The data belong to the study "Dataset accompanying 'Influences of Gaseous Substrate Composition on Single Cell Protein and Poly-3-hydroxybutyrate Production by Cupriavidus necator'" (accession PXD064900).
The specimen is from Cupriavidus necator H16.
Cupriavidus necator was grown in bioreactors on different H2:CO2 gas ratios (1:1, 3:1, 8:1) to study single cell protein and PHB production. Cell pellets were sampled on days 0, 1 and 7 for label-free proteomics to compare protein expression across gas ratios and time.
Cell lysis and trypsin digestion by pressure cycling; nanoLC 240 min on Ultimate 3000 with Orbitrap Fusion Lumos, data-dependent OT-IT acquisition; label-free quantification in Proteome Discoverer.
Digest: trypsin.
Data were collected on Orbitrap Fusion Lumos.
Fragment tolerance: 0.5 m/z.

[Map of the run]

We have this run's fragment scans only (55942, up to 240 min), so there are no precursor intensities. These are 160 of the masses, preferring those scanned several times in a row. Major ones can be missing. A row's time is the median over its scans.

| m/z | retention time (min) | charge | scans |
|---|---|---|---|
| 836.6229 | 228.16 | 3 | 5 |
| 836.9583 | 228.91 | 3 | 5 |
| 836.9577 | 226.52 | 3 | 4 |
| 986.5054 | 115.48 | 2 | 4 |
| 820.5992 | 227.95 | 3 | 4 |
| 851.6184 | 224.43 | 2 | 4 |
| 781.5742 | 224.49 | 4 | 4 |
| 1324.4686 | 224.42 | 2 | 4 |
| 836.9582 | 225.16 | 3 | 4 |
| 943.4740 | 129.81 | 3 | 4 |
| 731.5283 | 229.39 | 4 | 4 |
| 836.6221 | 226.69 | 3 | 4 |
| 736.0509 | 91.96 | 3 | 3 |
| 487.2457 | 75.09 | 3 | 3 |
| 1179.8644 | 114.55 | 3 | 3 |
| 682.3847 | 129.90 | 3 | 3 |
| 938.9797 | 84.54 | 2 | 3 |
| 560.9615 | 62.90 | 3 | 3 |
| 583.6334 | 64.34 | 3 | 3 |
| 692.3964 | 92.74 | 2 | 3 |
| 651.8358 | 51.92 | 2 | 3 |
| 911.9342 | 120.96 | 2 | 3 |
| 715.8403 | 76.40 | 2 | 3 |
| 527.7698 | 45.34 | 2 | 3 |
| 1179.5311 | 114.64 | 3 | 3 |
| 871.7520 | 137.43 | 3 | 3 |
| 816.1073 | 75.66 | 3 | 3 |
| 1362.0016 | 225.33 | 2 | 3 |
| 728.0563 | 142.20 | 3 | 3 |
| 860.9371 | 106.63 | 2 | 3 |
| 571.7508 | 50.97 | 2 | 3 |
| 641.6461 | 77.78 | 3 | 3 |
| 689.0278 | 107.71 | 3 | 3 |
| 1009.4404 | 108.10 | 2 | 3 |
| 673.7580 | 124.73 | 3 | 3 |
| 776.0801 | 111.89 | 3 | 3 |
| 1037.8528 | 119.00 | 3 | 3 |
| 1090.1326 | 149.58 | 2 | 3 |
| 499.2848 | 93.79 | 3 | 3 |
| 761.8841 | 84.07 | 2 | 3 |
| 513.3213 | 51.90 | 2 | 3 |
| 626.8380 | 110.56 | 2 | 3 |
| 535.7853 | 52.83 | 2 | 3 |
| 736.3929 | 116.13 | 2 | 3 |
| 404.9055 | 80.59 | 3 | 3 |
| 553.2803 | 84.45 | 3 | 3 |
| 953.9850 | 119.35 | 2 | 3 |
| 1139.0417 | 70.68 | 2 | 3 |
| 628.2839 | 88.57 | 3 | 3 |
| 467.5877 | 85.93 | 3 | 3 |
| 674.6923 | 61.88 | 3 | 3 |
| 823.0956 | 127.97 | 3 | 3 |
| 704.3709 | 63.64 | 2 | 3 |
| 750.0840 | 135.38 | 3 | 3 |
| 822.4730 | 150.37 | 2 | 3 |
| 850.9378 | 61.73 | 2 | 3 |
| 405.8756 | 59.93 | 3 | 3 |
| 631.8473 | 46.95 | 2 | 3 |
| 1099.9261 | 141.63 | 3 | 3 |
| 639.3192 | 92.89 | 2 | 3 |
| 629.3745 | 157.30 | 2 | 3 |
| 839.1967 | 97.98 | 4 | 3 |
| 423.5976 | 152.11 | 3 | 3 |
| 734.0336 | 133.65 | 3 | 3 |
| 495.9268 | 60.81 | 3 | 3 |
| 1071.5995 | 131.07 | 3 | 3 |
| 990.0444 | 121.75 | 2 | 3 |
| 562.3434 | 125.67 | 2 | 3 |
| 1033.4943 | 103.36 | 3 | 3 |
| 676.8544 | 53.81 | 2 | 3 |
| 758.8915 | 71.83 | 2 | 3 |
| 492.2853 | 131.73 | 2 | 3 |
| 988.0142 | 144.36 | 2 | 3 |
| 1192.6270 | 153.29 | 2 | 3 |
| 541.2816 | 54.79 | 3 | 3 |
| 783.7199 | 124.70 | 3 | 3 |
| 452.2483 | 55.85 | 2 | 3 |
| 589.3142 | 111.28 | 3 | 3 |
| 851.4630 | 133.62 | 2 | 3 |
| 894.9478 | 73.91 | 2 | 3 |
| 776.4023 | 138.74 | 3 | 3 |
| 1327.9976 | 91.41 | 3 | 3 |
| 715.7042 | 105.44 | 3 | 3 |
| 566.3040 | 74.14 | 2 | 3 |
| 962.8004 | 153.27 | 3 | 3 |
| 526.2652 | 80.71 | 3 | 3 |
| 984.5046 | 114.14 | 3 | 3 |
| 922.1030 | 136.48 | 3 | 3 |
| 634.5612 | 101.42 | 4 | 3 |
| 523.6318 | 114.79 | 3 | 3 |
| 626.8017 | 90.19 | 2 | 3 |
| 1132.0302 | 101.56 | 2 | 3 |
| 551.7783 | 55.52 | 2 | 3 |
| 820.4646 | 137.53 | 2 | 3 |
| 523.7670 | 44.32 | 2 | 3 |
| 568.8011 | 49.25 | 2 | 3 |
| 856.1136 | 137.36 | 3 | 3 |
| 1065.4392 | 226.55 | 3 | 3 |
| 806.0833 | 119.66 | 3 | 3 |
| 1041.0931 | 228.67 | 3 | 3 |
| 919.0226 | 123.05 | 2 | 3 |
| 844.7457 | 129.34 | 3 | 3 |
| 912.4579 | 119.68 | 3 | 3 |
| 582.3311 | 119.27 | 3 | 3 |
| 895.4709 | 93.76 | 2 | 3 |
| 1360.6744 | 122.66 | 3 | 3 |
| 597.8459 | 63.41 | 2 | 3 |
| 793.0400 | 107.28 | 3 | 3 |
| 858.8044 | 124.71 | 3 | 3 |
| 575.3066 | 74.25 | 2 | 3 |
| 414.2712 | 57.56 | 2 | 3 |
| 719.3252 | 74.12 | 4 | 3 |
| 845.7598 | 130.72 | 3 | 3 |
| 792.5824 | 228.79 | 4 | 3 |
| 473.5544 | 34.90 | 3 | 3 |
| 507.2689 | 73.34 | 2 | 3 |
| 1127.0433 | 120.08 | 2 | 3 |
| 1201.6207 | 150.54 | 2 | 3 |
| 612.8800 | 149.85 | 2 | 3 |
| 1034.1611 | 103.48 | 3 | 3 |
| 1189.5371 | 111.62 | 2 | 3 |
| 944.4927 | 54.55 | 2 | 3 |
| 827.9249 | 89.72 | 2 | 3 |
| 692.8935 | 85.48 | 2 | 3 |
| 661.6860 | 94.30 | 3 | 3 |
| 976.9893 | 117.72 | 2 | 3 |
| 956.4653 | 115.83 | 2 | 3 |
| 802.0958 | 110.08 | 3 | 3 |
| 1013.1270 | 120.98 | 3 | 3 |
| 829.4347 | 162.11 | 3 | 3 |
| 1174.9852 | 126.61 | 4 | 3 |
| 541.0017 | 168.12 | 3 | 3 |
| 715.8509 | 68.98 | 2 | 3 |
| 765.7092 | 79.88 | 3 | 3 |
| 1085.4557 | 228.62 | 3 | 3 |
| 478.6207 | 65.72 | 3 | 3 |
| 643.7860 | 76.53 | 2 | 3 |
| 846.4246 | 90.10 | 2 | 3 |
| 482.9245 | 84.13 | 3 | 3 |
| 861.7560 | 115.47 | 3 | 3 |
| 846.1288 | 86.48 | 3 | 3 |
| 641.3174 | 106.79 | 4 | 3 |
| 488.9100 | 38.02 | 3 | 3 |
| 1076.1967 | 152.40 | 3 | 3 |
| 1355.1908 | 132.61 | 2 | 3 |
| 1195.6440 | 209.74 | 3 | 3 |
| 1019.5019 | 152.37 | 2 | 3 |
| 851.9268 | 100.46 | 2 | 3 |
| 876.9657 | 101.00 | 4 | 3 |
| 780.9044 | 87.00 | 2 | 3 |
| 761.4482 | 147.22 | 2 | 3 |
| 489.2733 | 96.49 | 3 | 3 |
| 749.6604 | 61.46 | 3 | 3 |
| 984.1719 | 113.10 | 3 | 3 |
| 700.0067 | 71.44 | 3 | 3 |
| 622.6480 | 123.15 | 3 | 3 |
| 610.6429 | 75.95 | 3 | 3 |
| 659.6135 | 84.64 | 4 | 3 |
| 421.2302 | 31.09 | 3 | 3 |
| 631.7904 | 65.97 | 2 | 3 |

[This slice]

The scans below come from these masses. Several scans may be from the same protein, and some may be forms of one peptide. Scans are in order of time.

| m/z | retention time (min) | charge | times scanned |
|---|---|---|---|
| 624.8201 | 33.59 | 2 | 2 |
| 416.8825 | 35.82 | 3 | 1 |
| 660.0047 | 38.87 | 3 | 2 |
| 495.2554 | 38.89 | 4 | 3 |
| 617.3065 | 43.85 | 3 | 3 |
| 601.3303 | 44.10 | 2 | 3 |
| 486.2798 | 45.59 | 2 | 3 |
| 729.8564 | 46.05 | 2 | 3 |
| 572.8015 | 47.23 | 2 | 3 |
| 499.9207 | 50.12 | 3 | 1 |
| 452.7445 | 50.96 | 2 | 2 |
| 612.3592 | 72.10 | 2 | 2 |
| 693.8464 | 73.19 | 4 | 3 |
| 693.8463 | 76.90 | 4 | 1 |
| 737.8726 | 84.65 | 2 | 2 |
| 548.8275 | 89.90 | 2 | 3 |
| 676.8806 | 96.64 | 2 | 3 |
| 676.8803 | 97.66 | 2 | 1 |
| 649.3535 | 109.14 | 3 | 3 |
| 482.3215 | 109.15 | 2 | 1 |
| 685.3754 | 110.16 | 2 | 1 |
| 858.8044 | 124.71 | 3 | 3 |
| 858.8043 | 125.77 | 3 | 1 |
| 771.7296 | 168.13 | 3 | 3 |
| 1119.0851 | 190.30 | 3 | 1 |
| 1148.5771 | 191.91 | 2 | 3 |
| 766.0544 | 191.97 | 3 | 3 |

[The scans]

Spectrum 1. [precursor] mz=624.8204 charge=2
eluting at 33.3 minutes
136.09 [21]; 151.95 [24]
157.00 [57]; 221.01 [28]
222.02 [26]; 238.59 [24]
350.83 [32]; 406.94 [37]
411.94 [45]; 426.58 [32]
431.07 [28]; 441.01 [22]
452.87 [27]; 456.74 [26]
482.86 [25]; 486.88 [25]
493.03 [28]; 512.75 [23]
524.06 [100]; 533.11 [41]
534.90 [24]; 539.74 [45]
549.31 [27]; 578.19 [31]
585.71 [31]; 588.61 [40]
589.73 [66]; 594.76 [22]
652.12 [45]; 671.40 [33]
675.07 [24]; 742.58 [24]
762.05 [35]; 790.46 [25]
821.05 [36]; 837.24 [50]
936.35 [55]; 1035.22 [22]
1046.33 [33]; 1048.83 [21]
Best hit: ALQDKDFQQR
Conf.: confident
Labelled peaks:
a2	157.00
y3	431.07
y8 2+	533.11
y4	578.19
y9 2+	589.73
b6	671.40
y6	821.05
y7	936.35

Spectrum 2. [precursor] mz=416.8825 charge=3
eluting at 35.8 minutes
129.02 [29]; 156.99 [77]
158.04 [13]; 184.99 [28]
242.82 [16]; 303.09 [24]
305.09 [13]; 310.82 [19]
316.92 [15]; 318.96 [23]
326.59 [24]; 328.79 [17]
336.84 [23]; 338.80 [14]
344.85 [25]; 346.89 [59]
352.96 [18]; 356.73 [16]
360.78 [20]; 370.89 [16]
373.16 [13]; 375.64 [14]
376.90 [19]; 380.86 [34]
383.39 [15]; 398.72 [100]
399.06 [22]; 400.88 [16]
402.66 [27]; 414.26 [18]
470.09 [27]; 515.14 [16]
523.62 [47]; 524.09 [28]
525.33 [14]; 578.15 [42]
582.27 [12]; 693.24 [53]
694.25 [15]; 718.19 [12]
Best hit: ALQDKDFQQR
Conf.: fairly confident
Labelled peaks:
a2 or y1-H2O	156.99
b2	184.99
y2	303.09
y5 2+	346.89
y4	578.15
y5	693.24
y5 isotope	694.25

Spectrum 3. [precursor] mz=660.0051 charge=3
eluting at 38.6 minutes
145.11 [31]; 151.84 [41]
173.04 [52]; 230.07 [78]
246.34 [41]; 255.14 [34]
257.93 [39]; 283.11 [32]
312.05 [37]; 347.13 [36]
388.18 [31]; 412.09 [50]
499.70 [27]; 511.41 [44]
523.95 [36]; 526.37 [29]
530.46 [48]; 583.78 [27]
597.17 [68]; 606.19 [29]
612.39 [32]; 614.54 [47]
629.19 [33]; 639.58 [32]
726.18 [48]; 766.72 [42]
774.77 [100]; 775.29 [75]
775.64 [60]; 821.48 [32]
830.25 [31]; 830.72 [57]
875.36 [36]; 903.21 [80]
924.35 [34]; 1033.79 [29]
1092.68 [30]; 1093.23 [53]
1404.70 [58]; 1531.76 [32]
Best hit: TAGAEPSGNTPAQHAAEIKK
Conf.: fairly confident
Labelled peaks:
a2	145.11
b2	173.04
b3	230.07
b4-H2O	283.11
y3	388.18
y17 3+	583.78
y11 2+	597.17
y14 2+	726.18
y15 2+	774.77
y17 2+	875.36
y18 2+	903.21
y8	924.35
y10	1092.68

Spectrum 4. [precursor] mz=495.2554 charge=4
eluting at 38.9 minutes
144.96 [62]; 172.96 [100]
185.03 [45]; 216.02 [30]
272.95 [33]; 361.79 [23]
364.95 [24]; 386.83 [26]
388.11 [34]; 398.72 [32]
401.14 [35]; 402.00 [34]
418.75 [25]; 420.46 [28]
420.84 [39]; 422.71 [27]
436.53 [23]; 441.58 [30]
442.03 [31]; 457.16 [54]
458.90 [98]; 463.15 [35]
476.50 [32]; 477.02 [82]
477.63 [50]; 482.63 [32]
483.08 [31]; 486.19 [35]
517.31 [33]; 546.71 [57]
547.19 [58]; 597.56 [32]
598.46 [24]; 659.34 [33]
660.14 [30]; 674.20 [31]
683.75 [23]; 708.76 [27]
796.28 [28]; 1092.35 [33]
Same neutral mass as scan 3, at another charge and at about the same time. The peaks in common include that scan's b2, y3, y10 and y11 2+.
Best hit: TAGAEPSGNTPAQHAAEIKK
Conf.: fairly confident
Labelled peaks:
a2	144.96
b2	172.96
y10 3+	364.95
y3	388.11
y11 3+ or y7 2+	398.72
y12 3+	436.53
b11-H2O 2+	483.08
y4	517.31
y10 2+	547.19
y11 2+	597.56
y6	659.34
y7	796.28
y10	1092.35

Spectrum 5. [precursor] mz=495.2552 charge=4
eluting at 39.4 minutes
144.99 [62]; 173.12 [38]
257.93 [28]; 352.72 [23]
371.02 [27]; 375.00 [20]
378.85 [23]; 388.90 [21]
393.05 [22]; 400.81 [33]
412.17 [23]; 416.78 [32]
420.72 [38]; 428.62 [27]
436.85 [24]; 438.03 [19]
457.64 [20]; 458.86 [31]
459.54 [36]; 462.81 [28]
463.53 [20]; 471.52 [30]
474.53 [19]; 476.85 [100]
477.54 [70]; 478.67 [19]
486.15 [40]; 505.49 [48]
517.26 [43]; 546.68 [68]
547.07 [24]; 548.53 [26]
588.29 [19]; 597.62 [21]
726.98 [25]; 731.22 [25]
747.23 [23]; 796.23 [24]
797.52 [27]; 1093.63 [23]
Same precursor as scan 4. The peaks in common include that scan's b2, y4, y11 2+ and y12 3+.
Best hit: TAGAEPSGNTPAQHAAEIKK
Conf.: fairly confident
Labelled peaks:
a2	144.99
b2	173.12
b5-H2O	412.17
y12 3+	436.85
y8 2+	462.81
y4	517.26
y10 2+	546.68
y5	588.29
y11 2+	597.62
b16 2+	731.22
y7 or b17 2+	796.23

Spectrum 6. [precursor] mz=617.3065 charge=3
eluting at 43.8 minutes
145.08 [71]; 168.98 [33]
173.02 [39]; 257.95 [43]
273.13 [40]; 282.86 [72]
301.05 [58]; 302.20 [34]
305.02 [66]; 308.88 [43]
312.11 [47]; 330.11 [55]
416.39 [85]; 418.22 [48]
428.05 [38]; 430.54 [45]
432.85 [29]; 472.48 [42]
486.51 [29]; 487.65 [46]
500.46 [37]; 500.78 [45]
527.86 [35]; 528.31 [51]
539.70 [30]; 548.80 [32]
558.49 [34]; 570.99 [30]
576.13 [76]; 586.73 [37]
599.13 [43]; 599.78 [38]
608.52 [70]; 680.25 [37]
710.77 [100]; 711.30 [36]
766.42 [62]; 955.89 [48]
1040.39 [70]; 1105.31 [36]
Best hit: TAGAEPSGNTPAQHAAEIK
Conf.: tentative
Labelled peaks:
a2	145.08
b2	173.02
b4	301.05
b12 2+	527.86
y14 2+	710.77

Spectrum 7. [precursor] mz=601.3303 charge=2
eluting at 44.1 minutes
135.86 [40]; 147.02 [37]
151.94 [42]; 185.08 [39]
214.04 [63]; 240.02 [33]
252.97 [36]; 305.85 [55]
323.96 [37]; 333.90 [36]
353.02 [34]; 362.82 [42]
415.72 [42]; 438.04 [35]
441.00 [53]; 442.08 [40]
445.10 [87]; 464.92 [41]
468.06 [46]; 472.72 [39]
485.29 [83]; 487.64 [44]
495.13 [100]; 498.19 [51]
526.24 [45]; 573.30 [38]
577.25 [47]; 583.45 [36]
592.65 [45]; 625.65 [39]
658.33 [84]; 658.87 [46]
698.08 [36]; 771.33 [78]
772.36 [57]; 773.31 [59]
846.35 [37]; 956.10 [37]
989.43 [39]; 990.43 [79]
Best hit: AGASGSIAAAQVAK
Conf.: fairly confident
Labelled peaks:
y1	147.02
y4	445.10
y5-H2O	498.19
prec-H2O 2+	592.65
y7	658.33
y8	771.33

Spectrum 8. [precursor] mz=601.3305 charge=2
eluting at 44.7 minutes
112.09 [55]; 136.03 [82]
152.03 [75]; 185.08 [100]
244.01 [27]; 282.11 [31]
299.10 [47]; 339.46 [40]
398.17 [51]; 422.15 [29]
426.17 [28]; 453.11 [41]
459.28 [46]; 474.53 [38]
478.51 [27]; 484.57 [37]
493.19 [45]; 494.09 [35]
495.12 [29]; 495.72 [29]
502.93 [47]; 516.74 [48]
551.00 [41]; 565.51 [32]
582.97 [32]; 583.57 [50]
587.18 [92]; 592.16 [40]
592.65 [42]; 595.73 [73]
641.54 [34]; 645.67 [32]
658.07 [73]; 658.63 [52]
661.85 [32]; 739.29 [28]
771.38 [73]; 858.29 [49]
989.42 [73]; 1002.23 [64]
Best hit: AGASGSIAAAQVAK
Conf.: confident
Labelled peaks:
y3-H2O	299.10
y6	587.18
prec-H2O 2+	592.16
y7	658.07
b10-H2O	739.29
y8	771.38
y9	858.29
y11	1002.23

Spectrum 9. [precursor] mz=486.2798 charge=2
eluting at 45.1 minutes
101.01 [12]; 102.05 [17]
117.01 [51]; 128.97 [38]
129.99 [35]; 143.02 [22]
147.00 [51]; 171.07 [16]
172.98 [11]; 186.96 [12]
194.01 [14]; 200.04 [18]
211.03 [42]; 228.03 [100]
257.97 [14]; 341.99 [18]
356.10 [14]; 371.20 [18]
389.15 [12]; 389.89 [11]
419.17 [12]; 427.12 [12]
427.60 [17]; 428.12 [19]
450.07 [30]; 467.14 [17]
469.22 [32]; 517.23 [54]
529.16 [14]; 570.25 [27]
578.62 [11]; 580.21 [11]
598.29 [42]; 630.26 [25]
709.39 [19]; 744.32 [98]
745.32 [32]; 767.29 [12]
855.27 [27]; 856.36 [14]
Best hit: VQNIKLEQ
Conf.: confident
Labelled peaks:
y1-H2O	128.97
y1	147.00
a2	200.04
b2-NH3	211.03
b2	228.03
y2-H2O	257.97
b3	341.99
y3-H2O	371.20
y3	389.15
y4	517.23
y5	630.26
y6	744.32
y6 isotope	745.32

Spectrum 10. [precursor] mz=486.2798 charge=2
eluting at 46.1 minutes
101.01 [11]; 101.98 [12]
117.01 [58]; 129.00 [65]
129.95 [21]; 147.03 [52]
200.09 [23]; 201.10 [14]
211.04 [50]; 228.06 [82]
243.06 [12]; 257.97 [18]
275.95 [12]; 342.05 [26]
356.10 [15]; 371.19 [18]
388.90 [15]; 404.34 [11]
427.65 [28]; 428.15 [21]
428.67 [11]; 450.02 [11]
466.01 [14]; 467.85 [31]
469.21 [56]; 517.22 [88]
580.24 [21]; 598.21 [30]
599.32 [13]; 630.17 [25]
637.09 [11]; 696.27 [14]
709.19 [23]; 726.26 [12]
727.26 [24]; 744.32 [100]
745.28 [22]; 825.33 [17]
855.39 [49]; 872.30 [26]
Same precursor as scan 9. The peaks in common include scan 9's b2, b3, y1, y4, y5 and y6.
Best hit: VQNIKLEQ
Conf.: confident
Labelled peaks:
y1-H2O	129.00
y1	147.03
a2	200.09
b2-NH3	211.04
b2	228.06
y2-H2O	257.97
y2	275.95
b3	342.05
y4	517.22
y5	630.17
b6	696.27
y6-H2O	726.26
y6-NH3	727.26
y6	744.32
y6 isotope	745.28
b7	825.33
y7-NH3	855.39
y7	872.30

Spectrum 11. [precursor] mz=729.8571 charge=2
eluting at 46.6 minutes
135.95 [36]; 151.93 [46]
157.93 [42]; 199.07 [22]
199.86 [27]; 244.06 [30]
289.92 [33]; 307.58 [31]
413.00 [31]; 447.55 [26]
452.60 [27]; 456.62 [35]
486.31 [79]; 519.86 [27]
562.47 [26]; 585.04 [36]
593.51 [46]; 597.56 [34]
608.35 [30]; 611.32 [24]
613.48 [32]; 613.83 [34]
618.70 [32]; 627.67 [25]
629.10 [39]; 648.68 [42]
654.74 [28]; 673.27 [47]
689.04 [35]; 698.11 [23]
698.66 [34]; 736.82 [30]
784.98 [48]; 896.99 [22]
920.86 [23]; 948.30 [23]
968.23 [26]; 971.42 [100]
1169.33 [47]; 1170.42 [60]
Best hit: TTSPTPETDTGPVR
Conf.: fairly confident
Labelled peaks:
b3	289.92
y9 2+	486.31
b6	585.04
y12 2+	629.10
y9	971.42
y11	1169.33

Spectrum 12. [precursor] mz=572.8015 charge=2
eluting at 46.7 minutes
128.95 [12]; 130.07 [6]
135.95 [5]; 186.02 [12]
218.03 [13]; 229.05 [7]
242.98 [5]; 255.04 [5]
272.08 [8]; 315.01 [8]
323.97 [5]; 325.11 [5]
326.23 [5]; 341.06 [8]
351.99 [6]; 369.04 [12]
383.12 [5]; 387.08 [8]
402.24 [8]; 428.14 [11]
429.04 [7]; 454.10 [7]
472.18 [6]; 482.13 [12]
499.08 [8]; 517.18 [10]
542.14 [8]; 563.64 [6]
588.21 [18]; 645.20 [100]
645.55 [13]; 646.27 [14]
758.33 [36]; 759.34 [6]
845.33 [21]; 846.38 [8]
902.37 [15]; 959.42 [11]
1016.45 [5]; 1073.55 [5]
Best hit: AGGGGSIGADAIAK
Conf.: confident
Labelled peaks:
b2	128.95
b3	186.02
y2	218.03
b4	242.98
a5	272.08
b6-H2O	369.04
b6	387.08
y4	402.24
a7	472.18
b7-H2O	482.13
y5-H2O	499.08
y5	517.18
prec-H2O 2+	563.64
y6	588.21
y7	645.20
y8	758.33
y8 isotope	759.34
y9	845.33
y9 isotope	846.38
y10	902.37
y11	959.42
y12	1016.45
y13	1073.55

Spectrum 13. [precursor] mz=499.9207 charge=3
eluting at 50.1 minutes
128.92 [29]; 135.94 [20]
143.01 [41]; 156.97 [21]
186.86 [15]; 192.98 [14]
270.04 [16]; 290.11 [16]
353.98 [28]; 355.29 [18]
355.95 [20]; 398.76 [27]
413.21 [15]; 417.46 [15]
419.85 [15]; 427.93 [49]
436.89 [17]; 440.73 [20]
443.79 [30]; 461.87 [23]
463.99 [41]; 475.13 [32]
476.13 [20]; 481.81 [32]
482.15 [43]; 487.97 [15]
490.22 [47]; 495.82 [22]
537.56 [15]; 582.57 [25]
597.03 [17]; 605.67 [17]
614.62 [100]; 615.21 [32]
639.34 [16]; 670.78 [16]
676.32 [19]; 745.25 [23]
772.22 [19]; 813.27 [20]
Best hit: VGIGPSSSHTVGPM[Oxidation]R
Conf.: confident
Labelled peaks:
a2	128.92
b2	156.97
b3	270.04
y10 2+	537.56
y12 2+	614.62
y6	676.32
y7	813.27

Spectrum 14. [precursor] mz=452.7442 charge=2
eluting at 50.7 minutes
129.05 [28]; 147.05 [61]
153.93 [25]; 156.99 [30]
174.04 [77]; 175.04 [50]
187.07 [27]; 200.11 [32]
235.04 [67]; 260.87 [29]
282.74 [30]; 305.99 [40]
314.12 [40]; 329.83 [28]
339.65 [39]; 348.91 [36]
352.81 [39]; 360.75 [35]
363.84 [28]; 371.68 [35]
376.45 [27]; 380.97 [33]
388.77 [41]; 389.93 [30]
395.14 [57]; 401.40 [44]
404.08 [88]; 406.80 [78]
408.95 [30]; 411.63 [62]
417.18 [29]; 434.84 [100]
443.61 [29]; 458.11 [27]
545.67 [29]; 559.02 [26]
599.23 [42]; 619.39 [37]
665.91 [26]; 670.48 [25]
Best hit: VSM[Oxidation]LPDVK
Conf.: tentative
Labelled peaks:
y1-H2O	129.05
y1	147.05
b2	187.07
a3	305.99
prec-H2O 2+	443.61
y4	458.11

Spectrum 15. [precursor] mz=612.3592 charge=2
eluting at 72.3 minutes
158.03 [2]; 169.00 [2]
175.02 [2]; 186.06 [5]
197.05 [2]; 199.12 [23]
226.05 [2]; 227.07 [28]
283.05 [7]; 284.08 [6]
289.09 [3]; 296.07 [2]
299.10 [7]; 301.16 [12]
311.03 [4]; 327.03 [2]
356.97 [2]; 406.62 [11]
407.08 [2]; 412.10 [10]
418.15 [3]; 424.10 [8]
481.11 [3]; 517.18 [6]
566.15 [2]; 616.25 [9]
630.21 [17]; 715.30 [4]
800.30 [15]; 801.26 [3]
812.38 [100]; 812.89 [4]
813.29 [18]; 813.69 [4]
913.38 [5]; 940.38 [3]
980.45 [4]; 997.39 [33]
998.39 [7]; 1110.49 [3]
Best hit: ILGQPVVVENR
Conf.: confident
Labelled peaks:
y1-NH3	158.03
y1	175.02
a2	199.12
b2	227.07
b3	284.08
y2	289.09
y7 2+	406.62
b4	412.10
y3	418.15
y4	517.18
y5	616.25
y6	715.30
y7	812.38
y8	940.38
y9-NH3	980.45
y9	997.39
y9 isotope	998.39
y10	1110.49

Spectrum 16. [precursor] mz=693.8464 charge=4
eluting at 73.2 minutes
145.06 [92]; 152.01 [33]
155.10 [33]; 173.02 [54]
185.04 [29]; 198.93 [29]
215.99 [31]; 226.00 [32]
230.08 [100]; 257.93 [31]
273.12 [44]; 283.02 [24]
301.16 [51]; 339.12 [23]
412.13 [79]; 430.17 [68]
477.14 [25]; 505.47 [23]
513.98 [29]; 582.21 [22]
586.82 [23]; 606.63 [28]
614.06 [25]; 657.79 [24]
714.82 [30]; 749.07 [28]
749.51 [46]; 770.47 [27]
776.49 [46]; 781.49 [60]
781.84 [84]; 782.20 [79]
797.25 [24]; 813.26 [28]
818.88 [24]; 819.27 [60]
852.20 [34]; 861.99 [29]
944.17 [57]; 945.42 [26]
Best hit: TAGAEPSGNTPAQHAAEIKKEFDKM[Oxidation]K
Conf.: fairly confident
Labelled peaks:
a2	145.06
b2-H2O	155.10
b2	173.02
b3	230.08
b4-H2O	283.02
b4	301.16
b5-H2O	412.13
b5	430.17
b7	614.06
y20 3+	749.51
y21 3+	781.84
y6	813.26
b18 2+	852.20
y16 2+	944.17

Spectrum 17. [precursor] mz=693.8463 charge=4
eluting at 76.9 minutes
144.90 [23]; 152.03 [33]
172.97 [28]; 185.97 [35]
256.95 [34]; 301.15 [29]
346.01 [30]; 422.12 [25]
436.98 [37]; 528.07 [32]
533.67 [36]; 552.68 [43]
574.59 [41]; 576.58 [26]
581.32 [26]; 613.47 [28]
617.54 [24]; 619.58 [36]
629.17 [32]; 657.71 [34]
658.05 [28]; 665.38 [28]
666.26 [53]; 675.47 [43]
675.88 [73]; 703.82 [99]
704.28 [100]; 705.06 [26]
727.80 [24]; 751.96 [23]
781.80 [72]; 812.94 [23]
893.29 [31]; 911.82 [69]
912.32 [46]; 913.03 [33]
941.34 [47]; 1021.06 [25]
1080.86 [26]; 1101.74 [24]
The same precursor as scan 16, but 4 min later. The peaks in common include that scan's b2, b4 and y21 3+.
Best hit: TAGAEPSGNTPAQHAAEIKKEFDKM[Oxidation]K
Conf.: fairly confident
Labelled peaks:
a2	144.90
b2	172.97
b4	301.15
y3	422.12
y12 2+	727.80
y21 3+	781.80
y7	941.34

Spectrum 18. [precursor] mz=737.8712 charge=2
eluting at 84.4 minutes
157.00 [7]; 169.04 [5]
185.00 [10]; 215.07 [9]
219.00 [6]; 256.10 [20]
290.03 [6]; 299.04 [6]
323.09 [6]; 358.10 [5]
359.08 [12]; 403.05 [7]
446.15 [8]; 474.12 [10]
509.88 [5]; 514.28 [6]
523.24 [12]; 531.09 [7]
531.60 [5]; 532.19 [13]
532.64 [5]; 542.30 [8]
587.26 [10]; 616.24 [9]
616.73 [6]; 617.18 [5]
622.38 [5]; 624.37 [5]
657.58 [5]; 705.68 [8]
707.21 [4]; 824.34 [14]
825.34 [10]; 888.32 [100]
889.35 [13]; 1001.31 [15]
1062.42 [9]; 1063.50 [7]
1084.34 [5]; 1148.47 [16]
Best hit: ALAAM[Oxidation]LPDAM[Oxidation]VPSR
Conf.: leaning
Labelled peaks:
b2	185.00
b3	256.10
a4	299.04
y3	359.08
a5	446.15
b5	474.12
b6	587.26
y8	888.32
y8 isotope	889.35
y9	1001.31
y10	1148.47

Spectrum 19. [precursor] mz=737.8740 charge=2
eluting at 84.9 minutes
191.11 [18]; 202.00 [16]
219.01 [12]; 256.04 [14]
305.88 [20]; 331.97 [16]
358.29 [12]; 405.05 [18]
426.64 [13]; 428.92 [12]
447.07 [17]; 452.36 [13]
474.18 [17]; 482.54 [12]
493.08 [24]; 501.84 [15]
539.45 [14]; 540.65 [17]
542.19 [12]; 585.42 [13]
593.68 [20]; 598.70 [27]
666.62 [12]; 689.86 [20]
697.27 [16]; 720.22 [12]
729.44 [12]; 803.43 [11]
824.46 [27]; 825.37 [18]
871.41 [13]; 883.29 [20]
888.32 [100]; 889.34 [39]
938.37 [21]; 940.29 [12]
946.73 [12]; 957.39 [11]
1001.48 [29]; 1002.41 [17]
Best hit: no confident match

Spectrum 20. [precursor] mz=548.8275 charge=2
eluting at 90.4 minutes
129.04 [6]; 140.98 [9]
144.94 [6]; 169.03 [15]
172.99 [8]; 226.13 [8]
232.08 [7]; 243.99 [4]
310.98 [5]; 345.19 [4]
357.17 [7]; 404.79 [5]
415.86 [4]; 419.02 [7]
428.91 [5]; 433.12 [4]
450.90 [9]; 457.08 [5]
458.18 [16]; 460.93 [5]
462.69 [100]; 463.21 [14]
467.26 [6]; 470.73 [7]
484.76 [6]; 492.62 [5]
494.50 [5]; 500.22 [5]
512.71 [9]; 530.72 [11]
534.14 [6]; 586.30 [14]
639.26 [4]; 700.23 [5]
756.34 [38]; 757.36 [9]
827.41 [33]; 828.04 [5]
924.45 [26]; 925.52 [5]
Best hit: ATPAGLQLLGR
Conf.: confident
Labelled peaks:
a2	144.94
b2	172.99
y2	232.08
y3	345.19
y4	458.18
y9 2+	462.69
y5	586.30
b7	639.26
y7	756.34
y7 isotope	757.36
y8	827.41
y9	924.45
y9 isotope	925.52

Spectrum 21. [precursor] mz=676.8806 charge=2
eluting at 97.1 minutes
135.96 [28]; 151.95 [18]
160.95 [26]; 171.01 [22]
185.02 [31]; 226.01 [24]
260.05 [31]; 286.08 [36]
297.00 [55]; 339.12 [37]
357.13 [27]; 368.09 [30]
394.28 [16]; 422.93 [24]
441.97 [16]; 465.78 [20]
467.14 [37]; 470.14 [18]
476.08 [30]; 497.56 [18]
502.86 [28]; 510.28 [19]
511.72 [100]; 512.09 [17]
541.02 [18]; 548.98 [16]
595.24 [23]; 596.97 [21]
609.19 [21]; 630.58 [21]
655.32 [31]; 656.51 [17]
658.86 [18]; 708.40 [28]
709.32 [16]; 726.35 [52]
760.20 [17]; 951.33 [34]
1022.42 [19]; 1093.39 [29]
Best hit: ALTALNAAPQAAVAA
Conf.: confident
Labelled peaks:
y2	160.95
b2	185.02
y3	260.05
b3	286.08
b4-H2O	339.12
b4	357.13
b5	470.14
y6-H2O	512.09
b7	655.32
b7 isotope	656.51
b8-H2O	708.40
b8	726.35
b10	951.33
b11	1022.42
b12	1093.39

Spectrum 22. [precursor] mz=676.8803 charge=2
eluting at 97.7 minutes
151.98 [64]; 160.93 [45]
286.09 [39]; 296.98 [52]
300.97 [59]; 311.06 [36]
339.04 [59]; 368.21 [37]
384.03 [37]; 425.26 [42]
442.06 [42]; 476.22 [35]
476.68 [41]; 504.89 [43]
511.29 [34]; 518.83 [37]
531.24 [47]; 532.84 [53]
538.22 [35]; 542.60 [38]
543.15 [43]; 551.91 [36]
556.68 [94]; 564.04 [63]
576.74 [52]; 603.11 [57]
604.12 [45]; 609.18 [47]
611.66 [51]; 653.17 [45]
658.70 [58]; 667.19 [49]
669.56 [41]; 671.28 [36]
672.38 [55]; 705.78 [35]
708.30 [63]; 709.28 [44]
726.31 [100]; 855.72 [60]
Same precursor as scan 21. Shared peaks include scan 21's b3, b8 and y2.
Best hit: ALTALNAAPQAAVAA
Conf.: tentative
Labelled peaks:
y2	160.93
b3	286.09
b8	726.31

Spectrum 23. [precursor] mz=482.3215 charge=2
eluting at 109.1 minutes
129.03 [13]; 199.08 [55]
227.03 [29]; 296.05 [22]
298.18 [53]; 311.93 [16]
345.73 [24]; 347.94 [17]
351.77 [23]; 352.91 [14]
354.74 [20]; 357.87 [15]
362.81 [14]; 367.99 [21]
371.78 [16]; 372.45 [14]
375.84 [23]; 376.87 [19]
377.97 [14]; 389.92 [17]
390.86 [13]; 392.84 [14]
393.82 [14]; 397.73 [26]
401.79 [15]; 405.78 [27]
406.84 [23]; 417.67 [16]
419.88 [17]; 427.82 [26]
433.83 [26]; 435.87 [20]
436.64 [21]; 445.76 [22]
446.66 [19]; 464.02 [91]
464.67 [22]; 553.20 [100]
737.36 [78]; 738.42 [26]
Best hit: LIALPALPR
Conf.: fairly confident
Labelled peaks:
a2	199.08
b2	227.03
b3	298.18
y5	553.20
y7	737.36
y7 isotope	738.42

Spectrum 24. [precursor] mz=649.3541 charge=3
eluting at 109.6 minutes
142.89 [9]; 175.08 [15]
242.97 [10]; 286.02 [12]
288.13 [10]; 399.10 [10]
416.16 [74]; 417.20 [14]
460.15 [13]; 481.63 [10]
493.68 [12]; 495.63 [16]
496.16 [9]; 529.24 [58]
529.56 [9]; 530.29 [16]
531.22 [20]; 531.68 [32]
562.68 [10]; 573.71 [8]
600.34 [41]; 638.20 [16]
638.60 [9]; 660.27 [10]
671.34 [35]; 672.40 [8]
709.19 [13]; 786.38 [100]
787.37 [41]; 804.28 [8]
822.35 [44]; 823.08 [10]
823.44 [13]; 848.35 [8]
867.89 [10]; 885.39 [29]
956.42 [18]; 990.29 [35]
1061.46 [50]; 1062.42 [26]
Best hit: IALHGQSDPAAVDAALGALR
Conf.: confident
Labelled peaks:
y1	175.08
y2	288.13
y4-NH3	399.10
y4	416.16
b9 2+	460.15
b10 2+	495.63
y5	529.24
b11 2+	531.68
y12 2+	562.68
y6	600.34
b13 2+	638.20
y7	671.34
y7 isotope	672.40
b15 2+	709.19
y8	786.38
y8 isotope	787.37
b8-H2O	804.28
b8	822.35
y9	885.39
y10	956.42
b10	990.29
b11	1061.46
b11 isotope	1062.42

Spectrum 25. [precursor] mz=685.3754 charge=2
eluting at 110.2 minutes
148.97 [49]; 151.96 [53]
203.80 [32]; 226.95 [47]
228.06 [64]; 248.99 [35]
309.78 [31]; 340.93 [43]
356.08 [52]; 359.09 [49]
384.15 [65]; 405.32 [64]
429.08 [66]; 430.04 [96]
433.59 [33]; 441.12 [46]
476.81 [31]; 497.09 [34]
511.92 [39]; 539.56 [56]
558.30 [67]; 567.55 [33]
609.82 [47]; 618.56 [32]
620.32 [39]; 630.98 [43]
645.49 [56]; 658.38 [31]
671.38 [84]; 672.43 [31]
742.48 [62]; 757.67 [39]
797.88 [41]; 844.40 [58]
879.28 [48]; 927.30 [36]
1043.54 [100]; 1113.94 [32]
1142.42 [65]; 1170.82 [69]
Best hit: GGIVDDAALAQALR
Conf.: fairly confident
Labelled peaks:
b3	228.06
y3	359.09
y5	558.30
y6	671.38
y6 isotope	672.43
y7	742.48
y10	1043.54

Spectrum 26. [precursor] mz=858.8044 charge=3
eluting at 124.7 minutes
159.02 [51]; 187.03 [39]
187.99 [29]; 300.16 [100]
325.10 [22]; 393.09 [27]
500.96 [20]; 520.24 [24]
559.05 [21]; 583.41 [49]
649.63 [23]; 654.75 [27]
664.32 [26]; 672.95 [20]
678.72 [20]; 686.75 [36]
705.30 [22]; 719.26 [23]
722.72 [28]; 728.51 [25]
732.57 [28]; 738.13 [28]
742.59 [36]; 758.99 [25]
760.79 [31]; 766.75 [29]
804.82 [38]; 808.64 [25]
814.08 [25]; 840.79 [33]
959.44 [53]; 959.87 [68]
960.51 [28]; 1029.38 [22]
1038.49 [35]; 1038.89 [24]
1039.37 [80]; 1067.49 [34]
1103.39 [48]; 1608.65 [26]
Best hit: SVLAQSAPVLTIAQQAAHDNATVIR
Conf.: fairly confident
Labelled peaks:
a2	159.02
b2	187.03
b3	300.16
y22 3+	758.99
y15 2+	804.82
y18 2+	959.87
y20 2+	1038.49
y10	1067.49
y15	1608.65

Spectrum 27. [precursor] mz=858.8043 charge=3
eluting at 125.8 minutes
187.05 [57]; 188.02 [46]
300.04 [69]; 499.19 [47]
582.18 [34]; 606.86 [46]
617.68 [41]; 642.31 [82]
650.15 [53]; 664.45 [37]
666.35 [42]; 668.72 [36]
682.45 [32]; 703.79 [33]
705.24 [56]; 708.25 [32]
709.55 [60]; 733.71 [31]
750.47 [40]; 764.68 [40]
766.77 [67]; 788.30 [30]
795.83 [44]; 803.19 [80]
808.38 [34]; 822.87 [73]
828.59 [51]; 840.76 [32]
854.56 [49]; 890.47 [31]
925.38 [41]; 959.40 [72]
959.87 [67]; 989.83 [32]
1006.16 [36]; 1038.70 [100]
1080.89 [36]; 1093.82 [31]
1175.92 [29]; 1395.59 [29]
Same precursor as scan 26. Shared peaks include that scan's b2, b3, y18 2+ and y20 2+.
Best hit: SVLAQSAPVLTIAQQAAHDNATVIR
Conf.: fairly confident
Labelled peaks:
b2	187.05
b3	300.04
b5	499.19
y7	788.30
y8	925.38
y18 2+	959.40
y20 2+	1038.70

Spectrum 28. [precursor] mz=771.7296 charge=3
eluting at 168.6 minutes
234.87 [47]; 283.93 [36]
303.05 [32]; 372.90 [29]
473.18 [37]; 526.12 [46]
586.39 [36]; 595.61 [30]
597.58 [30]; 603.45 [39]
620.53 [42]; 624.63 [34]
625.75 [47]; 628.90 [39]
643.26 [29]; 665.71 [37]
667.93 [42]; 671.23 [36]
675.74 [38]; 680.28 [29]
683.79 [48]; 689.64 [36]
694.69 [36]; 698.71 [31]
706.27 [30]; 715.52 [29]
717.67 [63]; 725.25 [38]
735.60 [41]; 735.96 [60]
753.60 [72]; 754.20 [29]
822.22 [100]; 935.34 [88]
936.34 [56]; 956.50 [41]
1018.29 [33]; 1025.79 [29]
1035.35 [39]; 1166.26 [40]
Best hit: QTPDAPALDAADLVLDYAGLQR
Conf.: fairly confident
Labelled peaks:
y2	303.05
y4	473.18
b11 2+ or y5-H2O	526.12
b14 2+	689.64
y7	822.22
y8	935.34
b12	1166.26

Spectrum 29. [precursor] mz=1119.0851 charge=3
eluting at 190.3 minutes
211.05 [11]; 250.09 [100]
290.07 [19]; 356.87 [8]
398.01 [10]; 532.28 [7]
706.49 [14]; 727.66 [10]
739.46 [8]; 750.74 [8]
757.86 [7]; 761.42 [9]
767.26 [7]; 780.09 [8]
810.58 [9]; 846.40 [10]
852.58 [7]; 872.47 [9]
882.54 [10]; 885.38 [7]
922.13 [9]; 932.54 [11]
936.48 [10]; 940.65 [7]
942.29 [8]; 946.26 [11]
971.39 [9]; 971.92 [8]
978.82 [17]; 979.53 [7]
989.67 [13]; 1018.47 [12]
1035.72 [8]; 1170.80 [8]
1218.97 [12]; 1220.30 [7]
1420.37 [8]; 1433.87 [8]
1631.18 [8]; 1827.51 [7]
Best hit: unidentified

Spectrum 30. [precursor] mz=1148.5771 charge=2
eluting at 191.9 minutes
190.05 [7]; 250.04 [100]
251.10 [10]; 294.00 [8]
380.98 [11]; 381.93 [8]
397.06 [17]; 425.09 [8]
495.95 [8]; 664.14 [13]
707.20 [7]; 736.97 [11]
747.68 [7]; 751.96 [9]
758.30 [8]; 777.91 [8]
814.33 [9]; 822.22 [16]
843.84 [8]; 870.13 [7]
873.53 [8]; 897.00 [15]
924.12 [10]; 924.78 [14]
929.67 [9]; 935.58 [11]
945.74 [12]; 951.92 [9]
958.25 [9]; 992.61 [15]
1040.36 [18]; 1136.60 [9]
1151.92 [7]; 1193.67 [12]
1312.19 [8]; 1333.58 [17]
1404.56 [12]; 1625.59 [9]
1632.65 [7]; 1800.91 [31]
Best hit: [Gln->pyro-Glu]-QTPDAPALDAADLVLDYAGLQR
Conf.: fairly confident
Labelled peaks:
a4	397.06
b4	425.09
b5	495.95
b7	664.14
y6	707.20
y7	822.22
y8	935.58
y12	1333.58
y13	1404.56
y15	1632.65
y17	1800.91

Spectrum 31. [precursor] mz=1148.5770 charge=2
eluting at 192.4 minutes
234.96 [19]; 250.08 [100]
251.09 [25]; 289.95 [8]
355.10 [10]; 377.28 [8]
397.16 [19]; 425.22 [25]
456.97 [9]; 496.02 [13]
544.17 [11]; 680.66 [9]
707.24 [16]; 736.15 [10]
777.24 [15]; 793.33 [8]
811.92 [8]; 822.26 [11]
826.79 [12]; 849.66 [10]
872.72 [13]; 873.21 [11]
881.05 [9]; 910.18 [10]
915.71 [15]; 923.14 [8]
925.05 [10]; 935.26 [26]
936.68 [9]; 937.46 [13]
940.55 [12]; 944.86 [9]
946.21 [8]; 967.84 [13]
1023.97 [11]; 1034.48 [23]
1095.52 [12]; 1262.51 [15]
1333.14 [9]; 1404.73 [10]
The same precursor as scan 30. Recurring here: that scan's b5, y6, y7 and y13.
Best hit: [Gln->pyro-Glu]-QTPDAPALDAADLVLDYAGLQR
Conf.: fairly confident
Labelled peaks:
b5	496.02
y5	544.17
y6	707.24
b8	777.24
y7	822.26
y8 or a10	935.26
b10-NH3	946.21
y9	1034.48
y11	1262.51
y13	1404.73

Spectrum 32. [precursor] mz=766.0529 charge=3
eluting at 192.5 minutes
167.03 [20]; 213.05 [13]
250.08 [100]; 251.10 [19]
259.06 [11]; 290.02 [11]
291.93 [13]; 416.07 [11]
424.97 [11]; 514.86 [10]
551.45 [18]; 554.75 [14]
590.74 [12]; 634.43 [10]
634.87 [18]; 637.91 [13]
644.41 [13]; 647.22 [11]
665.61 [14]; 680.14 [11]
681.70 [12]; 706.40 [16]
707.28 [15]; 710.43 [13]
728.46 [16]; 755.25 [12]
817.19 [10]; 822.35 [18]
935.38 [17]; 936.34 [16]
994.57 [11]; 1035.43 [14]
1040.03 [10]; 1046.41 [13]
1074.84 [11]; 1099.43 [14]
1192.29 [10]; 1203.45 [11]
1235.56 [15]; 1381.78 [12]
The same neutral mass as scan 30, at another charge. Shared peaks include that scan's b4, y7 and y8.
Best hit: [Gln->pyro-Glu]-QTPDAPALDAADLVLDYAGLQR
Conf.: fairly confident
Labelled peaks:
b2	213.05
b3-H2O	291.93
y3	416.07
b4	424.97
b7-NH3	647.22
b14 2+	681.70
y15 2+	817.19
y7	822.35
y8	935.38

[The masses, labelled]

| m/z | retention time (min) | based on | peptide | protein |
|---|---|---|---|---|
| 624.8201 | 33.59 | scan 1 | ALQDKDFQQR | Probable extra-cytoplasmic solute receptor (Q0KE31) |
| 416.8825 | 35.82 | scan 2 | ALQDKDFQQR | Probable extra-cytoplasmic solute receptor (Q0KE31) |
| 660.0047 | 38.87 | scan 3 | TAGAEPSGNTPAQHAAEIKK | Probable extra-cytoplasmic solute receptor (Q0KE31) |
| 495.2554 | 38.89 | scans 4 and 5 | TAGAEPSGNTPAQHAAEIKK | Probable extra-cytoplasmic solute receptor (Q0KE31) |
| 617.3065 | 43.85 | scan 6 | TAGAEPSGNTPAQHAAEIK (uncertain) | Probable extra-cytoplasmic solute receptor (Q0KE31), if the peptide is right |
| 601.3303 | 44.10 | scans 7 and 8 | AGASGSIAAAQVAK | Probable extra-cytoplasmic solute receptor (Q0K188) |
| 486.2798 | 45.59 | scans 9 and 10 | VQNIKLEQ | Probable extra-cytoplasmic solute receptor (Q0KE31) |
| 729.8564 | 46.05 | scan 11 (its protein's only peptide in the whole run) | TTSPTPETDTGPVR | Glycosyl hydrolase (Q0JYZ2) (rests on one peptide) |
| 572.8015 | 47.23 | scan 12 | AGGGGSIGADAIAK | Probable extra-cytoplasmic solute receptor (Q0KE31) |
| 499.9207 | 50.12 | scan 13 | VGIGPSSSHTVGPM[Oxidation]R | sdaA |
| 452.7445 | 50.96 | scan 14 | VSM[Oxidation]LPDVK (only a guess) | Probable extra-cytoplasmic solute receptor (Q0K188), if the peptide is right |
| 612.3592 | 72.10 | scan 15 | ILGQPVVVENR | Probable extra-cytoplasmic solute receptor (Q0KE31) |
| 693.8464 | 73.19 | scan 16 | TAGAEPSGNTPAQHAAEIKKEFDKM[Oxidation]K | Probable extra-cytoplasmic solute receptor (Q0KE31) |
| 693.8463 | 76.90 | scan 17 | TAGAEPSGNTPAQHAAEIKKEFDKM[Oxidation]K | Probable extra-cytoplasmic solute receptor (Q0KE31) |
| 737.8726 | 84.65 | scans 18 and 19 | ALAAM[Oxidation]LPDAM[Oxidation]VPSR (uncertain) | Non-ribosomal peptide synthetase (A0AAE5ZKQ8), if the peptide is right |
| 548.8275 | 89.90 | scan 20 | ATPAGLQLLGR | Non-ribosomal peptide synthetase (A0AAE5ZKQ8) |
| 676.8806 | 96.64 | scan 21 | ALTALNAAPQAAVAA | Non-ribosomal peptide synthetase (A0AAE5ZKQ8) |
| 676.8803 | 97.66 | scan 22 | ALTALNAAPQAAVAA (uncertain) | Non-ribosomal peptide synthetase (A0AAE5ZKQ8), if the peptide is right |
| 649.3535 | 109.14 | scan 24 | IALHGQSDPAAVDAALGALR | Non-ribosomal peptide synthetase (A0AAE5ZKQ8) |
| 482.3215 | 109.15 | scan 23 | LIALPALPR | Non-ribosomal peptide synthetase (A0AAE5ZKQ8) |
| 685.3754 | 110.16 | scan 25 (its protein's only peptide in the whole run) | GGIVDDAALAQALR | D-glycerate dehydrogenase (Q0K8K2) (rests on one peptide) |
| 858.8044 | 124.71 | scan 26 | SVLAQSAPVLTIAQQAAHDNATVIR | Non-ribosomal peptide synthetase (A0AAE5ZKQ8) |
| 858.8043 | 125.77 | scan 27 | SVLAQSAPVLTIAQQAAHDNATVIR | Non-ribosomal peptide synthetase (A0AAE5ZKQ8) |
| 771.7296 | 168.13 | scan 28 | QTPDAPALDAADLVLDYAGLQR | Non-ribosomal peptide synthetase (A0AAE5ZKQ8) |
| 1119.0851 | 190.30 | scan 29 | unlabelled | - |
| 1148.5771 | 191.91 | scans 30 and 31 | [Gln->pyro-Glu]-QTPDAPALDAADLVLDYAGLQR | Non-ribosomal peptide synthetase (A0AAE5ZKQ8) |
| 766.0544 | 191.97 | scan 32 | [Gln->pyro-Glu]-QTPDAPALDAADLVLDYAGLQR | Non-ribosomal peptide synthetase (A0AAE5ZKQ8) |

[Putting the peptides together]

- Scans 1, 2, 3, 4, 5, 9, 10, 12, 15, 16 and 17: 6 peptides of Probable extra-cytoplasmic solute receptor (H16_A0592, Q0KE31). These scans cover residues 55-79, 273-282, 285-310 and 315-322 of its 322 residues. Scan 6 may belong here too.
- Scans 20, 21, 23, 24, 26, 27, 28, 30, 31 and 32: 6 peptides of Non-ribosomal peptide synthetase (E6A55_27700, A0AAE5ZKQ8). These scans cover residues 66-85, 472-493, 551-575, 837-847, 925-933 and 1049-1063 of its 1063 residues. Scans 18 and 22 may belong here too.